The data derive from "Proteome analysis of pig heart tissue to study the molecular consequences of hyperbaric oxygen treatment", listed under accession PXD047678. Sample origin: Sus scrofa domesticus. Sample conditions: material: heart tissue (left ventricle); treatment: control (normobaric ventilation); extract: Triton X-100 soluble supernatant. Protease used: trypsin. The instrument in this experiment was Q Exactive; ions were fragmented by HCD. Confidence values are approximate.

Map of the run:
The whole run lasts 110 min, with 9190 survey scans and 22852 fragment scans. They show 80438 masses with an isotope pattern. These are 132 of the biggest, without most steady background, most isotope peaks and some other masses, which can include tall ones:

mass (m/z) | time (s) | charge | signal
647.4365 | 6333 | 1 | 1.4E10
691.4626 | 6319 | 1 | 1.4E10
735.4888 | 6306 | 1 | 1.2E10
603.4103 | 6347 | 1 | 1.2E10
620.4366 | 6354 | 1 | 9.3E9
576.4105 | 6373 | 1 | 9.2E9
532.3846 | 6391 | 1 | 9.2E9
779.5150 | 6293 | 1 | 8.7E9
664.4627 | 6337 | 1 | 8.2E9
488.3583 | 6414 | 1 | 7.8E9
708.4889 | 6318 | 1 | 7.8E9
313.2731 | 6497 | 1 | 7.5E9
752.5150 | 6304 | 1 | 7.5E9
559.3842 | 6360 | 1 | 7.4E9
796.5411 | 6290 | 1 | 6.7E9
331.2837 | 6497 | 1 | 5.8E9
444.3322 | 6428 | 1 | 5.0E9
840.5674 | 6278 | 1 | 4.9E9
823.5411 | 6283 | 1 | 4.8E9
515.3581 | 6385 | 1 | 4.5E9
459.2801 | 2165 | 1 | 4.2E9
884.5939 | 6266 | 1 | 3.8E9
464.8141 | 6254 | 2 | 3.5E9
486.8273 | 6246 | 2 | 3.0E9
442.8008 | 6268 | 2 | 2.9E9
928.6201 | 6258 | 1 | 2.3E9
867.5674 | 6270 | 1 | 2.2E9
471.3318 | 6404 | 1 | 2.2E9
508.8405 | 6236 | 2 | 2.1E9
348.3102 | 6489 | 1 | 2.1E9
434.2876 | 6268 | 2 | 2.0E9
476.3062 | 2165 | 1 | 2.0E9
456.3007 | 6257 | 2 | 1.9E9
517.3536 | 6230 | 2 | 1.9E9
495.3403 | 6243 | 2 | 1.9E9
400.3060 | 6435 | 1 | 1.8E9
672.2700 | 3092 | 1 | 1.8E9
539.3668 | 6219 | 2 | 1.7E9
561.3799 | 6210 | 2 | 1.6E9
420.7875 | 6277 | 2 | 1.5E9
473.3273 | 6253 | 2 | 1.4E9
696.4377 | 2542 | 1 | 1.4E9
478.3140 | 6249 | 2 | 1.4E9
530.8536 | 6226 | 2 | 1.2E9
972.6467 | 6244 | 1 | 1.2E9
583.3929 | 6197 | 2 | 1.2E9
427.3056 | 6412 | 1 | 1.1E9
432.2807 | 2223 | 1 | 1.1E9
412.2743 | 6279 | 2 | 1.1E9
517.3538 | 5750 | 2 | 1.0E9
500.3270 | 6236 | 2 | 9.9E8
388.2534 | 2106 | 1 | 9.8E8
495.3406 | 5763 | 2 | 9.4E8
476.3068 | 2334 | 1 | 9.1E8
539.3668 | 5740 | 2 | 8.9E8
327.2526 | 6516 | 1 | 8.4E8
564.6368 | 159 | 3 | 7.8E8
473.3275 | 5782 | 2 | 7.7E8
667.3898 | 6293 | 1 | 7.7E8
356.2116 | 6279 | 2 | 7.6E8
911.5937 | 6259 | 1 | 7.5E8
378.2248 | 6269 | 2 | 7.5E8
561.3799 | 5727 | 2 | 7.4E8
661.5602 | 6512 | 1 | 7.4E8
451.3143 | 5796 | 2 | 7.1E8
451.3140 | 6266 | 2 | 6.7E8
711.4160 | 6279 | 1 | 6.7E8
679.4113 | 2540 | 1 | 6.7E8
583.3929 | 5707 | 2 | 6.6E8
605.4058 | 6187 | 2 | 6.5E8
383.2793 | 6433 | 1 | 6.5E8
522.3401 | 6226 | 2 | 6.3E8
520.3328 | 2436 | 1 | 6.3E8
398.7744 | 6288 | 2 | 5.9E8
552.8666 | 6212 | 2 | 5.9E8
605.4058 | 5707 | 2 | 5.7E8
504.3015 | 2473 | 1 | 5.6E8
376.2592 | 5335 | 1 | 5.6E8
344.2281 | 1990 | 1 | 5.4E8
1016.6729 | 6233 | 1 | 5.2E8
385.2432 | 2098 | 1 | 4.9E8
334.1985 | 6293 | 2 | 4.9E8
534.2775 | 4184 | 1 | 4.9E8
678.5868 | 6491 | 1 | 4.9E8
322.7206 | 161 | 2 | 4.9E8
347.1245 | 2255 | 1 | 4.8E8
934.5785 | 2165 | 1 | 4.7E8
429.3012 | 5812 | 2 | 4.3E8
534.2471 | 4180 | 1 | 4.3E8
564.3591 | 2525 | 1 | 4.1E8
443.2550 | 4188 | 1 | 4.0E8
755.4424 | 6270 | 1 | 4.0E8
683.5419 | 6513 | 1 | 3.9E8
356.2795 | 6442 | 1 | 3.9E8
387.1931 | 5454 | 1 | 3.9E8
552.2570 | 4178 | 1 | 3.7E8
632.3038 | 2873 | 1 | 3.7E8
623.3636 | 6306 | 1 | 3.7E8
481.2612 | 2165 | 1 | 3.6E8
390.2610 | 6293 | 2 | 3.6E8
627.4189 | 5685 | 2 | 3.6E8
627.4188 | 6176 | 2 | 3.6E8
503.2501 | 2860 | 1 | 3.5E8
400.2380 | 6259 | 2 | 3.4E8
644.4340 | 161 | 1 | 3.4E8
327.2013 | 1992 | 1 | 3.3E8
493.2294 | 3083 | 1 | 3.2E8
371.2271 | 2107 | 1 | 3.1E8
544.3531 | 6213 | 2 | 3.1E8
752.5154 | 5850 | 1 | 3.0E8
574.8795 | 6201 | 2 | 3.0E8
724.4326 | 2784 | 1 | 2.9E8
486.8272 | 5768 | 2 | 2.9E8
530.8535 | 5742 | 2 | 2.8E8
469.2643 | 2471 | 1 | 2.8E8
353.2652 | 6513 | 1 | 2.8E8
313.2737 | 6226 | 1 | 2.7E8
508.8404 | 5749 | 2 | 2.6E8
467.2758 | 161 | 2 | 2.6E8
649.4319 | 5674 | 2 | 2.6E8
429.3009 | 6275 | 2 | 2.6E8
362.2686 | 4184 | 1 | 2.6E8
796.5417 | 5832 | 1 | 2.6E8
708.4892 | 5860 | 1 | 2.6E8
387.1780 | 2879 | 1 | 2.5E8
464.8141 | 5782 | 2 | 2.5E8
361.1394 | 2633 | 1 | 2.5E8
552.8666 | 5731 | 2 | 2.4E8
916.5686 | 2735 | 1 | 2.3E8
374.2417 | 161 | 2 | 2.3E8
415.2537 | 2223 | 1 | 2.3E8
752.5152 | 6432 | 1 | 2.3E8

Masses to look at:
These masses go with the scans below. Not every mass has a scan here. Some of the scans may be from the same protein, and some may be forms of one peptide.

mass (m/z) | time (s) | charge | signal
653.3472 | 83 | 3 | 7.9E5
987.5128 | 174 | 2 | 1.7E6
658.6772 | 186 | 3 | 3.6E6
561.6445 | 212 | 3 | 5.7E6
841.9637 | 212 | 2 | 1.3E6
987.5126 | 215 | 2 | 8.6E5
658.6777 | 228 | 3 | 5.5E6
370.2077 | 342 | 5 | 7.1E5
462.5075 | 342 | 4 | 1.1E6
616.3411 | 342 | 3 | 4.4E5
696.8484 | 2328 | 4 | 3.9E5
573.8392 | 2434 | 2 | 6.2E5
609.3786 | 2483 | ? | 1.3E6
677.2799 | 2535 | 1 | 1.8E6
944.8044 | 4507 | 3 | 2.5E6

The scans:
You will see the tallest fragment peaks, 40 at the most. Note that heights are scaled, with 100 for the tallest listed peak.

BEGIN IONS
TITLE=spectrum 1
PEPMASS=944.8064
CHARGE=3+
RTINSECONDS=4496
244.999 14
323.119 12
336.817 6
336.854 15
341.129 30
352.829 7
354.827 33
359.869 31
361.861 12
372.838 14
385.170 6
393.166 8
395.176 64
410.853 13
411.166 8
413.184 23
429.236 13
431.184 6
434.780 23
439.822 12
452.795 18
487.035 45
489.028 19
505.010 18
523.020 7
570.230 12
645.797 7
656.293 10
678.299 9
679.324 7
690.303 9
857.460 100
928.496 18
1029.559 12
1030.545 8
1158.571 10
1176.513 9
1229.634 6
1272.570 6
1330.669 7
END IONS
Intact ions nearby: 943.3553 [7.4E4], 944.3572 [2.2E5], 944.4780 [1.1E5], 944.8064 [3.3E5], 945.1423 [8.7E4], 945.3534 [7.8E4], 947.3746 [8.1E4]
Possible sequences:
  ATNGSGQATSTAELLVTAETAPPNFVQR selected as M+1 [possible, 60%]
  ATN[Deamidated]GSGQATSTAELLVTAETAPPNFVQR [unlikely, 20%]
  ATNGSGQ[Deamidated]ATSTAELLVTAETAPPNFVQR [unlikely, 5%]
Peak labels (first sequence): y7 857.460, y7++ 429.236, y8 928.496, y9 1029.559, y10 1158.571, y11 1229.634, y12 1330.669, b5 431.184, b13 1176.513, b5-H2O 413.184, b14-NH3 1272.570

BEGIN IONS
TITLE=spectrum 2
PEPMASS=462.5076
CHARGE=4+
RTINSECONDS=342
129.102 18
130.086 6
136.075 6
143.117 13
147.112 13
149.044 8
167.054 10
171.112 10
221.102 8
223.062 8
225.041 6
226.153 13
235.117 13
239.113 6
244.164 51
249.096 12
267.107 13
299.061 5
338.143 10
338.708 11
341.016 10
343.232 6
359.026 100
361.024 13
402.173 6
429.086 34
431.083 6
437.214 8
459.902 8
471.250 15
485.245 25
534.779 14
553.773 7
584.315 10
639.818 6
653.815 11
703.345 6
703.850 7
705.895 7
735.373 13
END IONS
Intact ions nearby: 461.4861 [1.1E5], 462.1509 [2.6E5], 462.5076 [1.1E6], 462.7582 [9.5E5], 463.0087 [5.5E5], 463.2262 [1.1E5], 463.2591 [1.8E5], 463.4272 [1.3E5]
Possible sequences:
  VAEHPPRPASEPHVVPK [probable, 90%]
Peak labels: y1 147.112, y2 244.164, y3 343.232, y6++ 338.708, y13++ 705.895, b2 171.112, b4 437.214, b13++ 703.345, y1-H2O 129.102, y1-NH3 130.086, y2-H2O 226.153, a2 143.117, internal AEH 338.143, b13++ iso1 703.850

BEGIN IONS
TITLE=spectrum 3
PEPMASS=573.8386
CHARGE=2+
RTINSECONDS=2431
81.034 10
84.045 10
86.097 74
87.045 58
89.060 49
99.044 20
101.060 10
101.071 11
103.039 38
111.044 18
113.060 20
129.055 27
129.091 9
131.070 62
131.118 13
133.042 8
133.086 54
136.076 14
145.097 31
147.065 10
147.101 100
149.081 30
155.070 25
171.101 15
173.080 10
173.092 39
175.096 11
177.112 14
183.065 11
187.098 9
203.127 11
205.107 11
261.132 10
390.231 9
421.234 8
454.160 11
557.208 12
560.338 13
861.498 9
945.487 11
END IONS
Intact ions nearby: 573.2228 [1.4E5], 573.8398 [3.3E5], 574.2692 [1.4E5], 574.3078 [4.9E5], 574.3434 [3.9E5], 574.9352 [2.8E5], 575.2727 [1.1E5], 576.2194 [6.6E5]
Possible sequences:
  TALSTIAVATAK [probable, 90%]
Peak labels: y4 390.231, y6 560.338, y9 861.498, b2 173.092, a2 145.097, immonium L/I 86.097

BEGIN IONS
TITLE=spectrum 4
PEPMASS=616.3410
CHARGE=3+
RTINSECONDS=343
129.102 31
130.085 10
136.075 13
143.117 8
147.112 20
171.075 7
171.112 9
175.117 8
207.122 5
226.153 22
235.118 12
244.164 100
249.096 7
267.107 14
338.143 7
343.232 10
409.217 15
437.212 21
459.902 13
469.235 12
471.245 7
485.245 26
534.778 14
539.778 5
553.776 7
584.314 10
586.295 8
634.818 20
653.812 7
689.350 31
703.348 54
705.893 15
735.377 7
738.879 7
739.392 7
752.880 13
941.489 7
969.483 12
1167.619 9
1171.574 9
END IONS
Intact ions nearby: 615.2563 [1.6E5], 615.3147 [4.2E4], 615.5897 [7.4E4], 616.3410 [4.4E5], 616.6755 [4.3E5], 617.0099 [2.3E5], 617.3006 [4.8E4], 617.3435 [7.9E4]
Same neutral mass as scan 2, in a different charge state and at about the same time. Recurring here: scan 2's b2, b4, b13++, y1, y2, y3 and y13++.
Possible sequences:
  VAEHPPRPASEPHVVPK [probable, 90%]
Peak labels: y1 147.112, y2 244.164, y3 343.232, y13++ 705.893, b2 171.112, b4 437.212, b11 1171.574, b11++ 586.295, b12++ 634.818, b13++ 703.348, b14++ 752.880, y1-H2O 129.102, y1-NH3 130.085, y2-H2O 226.153, a2 143.117, a4 409.217, internal HP-CO 207.122, internal HP 235.118, internal EH-H2O 249.096, internal EH 267.107, internal AEH 338.143

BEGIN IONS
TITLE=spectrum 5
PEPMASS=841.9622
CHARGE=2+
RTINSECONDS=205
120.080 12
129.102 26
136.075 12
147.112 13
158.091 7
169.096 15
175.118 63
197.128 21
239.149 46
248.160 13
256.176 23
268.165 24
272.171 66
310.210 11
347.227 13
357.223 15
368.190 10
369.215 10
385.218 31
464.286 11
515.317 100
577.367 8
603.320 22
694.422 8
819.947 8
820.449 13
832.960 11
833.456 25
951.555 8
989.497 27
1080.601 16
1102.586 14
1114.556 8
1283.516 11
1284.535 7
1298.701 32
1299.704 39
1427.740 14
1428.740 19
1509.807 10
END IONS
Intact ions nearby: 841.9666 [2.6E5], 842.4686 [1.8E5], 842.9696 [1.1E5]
Possible sequences:
  VREPVISAVEQTAQR [confident, 99%]
Peak labels: y1 175.118, y5 603.320, y9 989.497, y10 1102.586, y12 1298.701, y13 1427.740, b2 256.176, b3 385.218, b6 694.422, b9 951.555, b10 1080.601, y1-NH3 158.091, b2-NH3 239.149, b3-NH3 368.190, a3 357.223, precursor-H2O++ 832.960, internal PV 197.128, internal PVI 310.210, y12 iso1 1299.704, y13 iso1 1428.740

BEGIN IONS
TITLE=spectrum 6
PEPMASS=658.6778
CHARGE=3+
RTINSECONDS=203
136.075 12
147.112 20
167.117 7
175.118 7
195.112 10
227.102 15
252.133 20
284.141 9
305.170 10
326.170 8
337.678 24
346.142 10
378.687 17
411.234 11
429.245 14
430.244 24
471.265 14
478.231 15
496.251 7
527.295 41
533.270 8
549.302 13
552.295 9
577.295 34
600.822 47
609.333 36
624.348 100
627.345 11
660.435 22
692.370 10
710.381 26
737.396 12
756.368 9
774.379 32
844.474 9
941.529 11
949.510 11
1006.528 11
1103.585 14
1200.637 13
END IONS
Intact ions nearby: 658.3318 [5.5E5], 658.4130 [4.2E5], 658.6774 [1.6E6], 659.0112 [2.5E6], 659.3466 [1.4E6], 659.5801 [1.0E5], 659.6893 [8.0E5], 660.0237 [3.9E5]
Possible sequences:
  KAQTPTM[Oxidation]PPGPEVPPPWK [confident, 99%]
Peak labels: y1 147.112, y3 430.244, y4 527.295, y5 624.348, y8 949.510, y9 1006.528, y10 1103.585, y10++ 552.295, y11 1200.637, y11++ 600.822, b4 429.245, b6 627.345, b7 774.379, b4-H2O 411.234, b6-H2O 609.333, b6-H2O++ 305.170, b7-CH4SO 710.381, b7-H2O 756.368, b7-H2O++ 378.687, internal PP-CO 167.117, internal PP 195.112, internal PE 227.102, internal PPG 252.133, internal PW 284.141, internal PEV 326.170, internal PTM[Oxidation] 346.142, internal PPGPE 478.231, internal PPGPEV 577.295

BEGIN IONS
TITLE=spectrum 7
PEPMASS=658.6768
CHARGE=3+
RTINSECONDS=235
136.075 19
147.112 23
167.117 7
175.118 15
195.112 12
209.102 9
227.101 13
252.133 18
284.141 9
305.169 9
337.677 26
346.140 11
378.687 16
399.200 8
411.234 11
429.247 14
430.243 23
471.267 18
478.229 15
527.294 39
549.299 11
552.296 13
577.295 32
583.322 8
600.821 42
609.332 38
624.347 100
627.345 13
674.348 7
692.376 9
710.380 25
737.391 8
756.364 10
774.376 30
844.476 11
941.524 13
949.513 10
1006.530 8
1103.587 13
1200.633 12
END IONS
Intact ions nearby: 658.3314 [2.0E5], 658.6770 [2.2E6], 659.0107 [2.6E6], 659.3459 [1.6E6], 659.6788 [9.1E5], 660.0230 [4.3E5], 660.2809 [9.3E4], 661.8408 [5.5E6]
The same precursor as scan 6. Shared peaks include scan 6's y4, y5, y8, y9, y10, y10++, y11 and y11++.
Possible sequences:
  KAQTPTM[Oxidation]PPGPEVPPPWK [confident, 99%]
Peak labels: y1 147.112, y3 430.243, y4 527.294, y5 624.347, y8 949.513, y9 1006.530, y10 1103.587, y10++ 552.296, y11 1200.633, y11++ 600.821, y12++ 674.348, b4 429.247, b6 627.345, b7 774.376, b4-H2O 411.234, b6-H2O 609.332, b6-H2O++ 305.169, b7-CH4SO 710.380, b7-H2O 756.364, b7-H2O++ 378.687, internal PP-CO 167.117, internal PP 195.112, internal PE 227.101, internal PPG 252.133, internal PTM[Oxidation] 346.140, internal PPGPE 478.229, internal PPGPEV 577.295

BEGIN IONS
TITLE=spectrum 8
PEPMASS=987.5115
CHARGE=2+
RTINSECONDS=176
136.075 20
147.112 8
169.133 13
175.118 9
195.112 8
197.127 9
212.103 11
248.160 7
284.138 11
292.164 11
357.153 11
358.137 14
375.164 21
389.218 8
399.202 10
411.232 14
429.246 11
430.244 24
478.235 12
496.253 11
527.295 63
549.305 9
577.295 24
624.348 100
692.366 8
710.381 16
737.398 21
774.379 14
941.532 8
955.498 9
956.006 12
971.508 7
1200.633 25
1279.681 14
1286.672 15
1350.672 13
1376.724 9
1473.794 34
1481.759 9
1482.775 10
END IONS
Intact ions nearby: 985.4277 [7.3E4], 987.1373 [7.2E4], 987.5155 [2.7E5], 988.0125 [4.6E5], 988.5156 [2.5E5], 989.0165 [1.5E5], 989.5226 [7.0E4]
The same neutral mass as scan 7, at another charge. The peaks in common include scan 7's b4, b7, y1, y3, y4, y5 and y11.
Possible sequences:
  KAQTPTM[Oxidation]PPGPEVPPPWK [probable, 90%]
Peak labels: y1 147.112, y3 430.244, y4 527.295, y5 624.348, y11 1200.633, b4 429.246, b7 774.379, b13 1350.672, b4-H2O 411.232, b7-CH4SO 710.381, b13-CH4SO 1286.672, internal VP-CO 169.133, internal PP 195.112, internal VP 197.127, internal PW 284.138, internal PPP 292.164, internal PPGPEV 577.295

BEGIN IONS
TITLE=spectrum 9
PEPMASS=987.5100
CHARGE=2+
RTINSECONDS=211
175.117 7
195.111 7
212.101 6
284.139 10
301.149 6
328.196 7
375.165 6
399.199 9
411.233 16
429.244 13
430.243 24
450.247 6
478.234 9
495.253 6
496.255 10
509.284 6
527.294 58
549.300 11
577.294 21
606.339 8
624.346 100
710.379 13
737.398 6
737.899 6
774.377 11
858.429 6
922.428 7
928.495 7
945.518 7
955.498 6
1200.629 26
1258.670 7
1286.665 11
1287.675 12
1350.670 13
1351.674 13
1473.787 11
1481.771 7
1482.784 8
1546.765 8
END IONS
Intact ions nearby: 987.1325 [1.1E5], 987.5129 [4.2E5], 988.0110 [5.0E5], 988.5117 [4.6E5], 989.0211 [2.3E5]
The same precursor as scan 8. The peaks in common include scan 8's b4, b7, b13, y3, y4, y5 and y11.
Possible sequences:
  KAQTPTM[Oxidation]PPGPEVPPPWK [probable, 90%]
Peak labels: y3 430.243, y4 527.294, y5 624.346, y11 1200.629, b3 328.196, b4 429.244, b7 774.377, b13 1350.670, y4-H2O 509.284, y9-NH3++ 495.253, y14-CH4SO 1481.771, b4-H2O 411.233, b7-CH4SO 710.379, b13-CH4SO 1286.665, internal PP 195.111, internal PW 284.139, internal AQT 301.149, internal PPGPEV 577.294, b13-CH4SO iso1 1287.675, b13 iso1 1351.674, y14-CH4SO iso1 1482.784

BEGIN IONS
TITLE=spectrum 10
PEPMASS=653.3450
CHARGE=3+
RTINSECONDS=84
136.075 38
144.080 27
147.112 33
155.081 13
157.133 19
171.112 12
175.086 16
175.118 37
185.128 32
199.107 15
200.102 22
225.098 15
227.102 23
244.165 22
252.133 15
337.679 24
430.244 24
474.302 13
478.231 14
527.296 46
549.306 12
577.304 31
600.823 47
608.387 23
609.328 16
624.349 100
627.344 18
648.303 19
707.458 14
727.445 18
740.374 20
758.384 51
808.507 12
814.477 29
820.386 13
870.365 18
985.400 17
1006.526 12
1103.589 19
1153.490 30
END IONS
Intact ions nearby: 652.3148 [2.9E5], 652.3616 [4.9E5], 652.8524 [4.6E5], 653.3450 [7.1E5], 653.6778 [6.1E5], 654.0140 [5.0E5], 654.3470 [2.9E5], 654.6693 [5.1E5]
Relative to scan 9, the neutral mass is about 15.99 Da lighter. Recurring here: scan 9's y3, y4 and y5. Shifted by that mass: that scan's b7 to 758.384.
Possible sequences:
  KAQTPTMPPGPEVPPPWK [probable, 90%]
Peak labels: y1 147.112, y3 430.244, y4 527.296, y5 624.349, y9 1006.526, y10 1103.589, y11++ 600.823, b6 627.344, b7 758.384, b6-H2O 609.328, b7-H2O 740.374, internal PPG 252.133, internal PPGPE 478.231
Likely interfering peptide: LRLPQVTPADSGEYVC[Carbamidomethyl]R (3+), giving y1 175.118, b5 608.387, b6 707.458, b7 808.507, y8 985.400, y10 1153.490

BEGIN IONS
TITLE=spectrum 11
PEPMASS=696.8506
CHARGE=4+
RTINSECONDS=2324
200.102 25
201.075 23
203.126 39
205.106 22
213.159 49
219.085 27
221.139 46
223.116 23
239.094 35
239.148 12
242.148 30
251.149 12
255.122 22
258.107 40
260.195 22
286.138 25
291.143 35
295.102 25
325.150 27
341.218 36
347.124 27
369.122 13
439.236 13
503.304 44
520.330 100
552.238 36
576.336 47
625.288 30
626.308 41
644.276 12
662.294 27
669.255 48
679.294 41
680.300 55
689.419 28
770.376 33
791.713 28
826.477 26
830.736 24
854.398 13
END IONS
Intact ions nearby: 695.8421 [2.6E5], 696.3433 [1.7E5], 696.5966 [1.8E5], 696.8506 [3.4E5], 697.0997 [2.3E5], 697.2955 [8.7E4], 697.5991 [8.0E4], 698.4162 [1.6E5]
Possible sequences:
  VIQAPSETHITTTDQM[Oxidation]GMHISTQIK selected as M+1 [possible, 55%]
  VIQAPSETHITTTDQMGM[Oxidation]HISTQIK selected as M+1 [unlikely, 35%]
Peak labels (first sequence): y2 260.195, y5 576.336, y6 689.419, y7 826.477, y15++ 854.398, b2 213.159, b3 341.218

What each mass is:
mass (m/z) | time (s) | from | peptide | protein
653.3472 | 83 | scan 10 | KAQTPTMPPGPEVPPPWK | Titin (A0A8D0P1X1)
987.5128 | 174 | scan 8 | KAQTPTM[Oxidation]PPGPEVPPPWK | Titin (A0A8D0P1X1)
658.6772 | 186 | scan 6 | KAQTPTM[Oxidation]PPGPEVPPPWK | Titin (A0A8D0P1X1)
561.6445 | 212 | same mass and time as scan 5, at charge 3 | VREPVISAVEQTAQR | Titin (A0A8D0P1X1)
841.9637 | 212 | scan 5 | VREPVISAVEQTAQR | Titin (A0A8D0P1X1)
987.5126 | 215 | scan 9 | KAQTPTM[Oxidation]PPGPEVPPPWK | Titin (A0A8D0P1X1)
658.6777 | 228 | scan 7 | KAQTPTM[Oxidation]PPGPEVPPPWK | Titin (A0A8D0P1X1)
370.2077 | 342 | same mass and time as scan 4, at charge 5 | VAEHPPRPASEPHVVPK | Titin (A0A8D0P1X1)
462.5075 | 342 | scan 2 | VAEHPPRPASEPHVVPK | Titin (A0A8D0P1X1)
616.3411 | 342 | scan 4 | VAEHPPRPASEPHVVPK | Titin (A0A8D0P1X1)
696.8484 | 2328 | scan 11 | VIQAPSETHITTTDQM[Oxidation]GMHISTQIK selected as M+1 (site uncertain) | Titin (A0A8D0P1X1)
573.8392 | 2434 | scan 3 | TALSTIAVATAK | Titin (A0A8D0P1X1)
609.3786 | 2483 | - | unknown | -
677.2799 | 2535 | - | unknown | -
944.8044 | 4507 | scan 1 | ATNGSGQATSTAELLVTAETAPPNFVQR selected as M+1 (uncertain) | Titin (A0A8D0P1X1)

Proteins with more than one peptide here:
- Scans 1, 2, 3, 4, 5, 6, 7, 8, 9, 10 and 11: 6 peptides of Titin (A0A8D0P1X1). These scans cover residues 82-109, 329-346, 437-451, 609-620, 701-717 and 723-747 of its 27034 residues.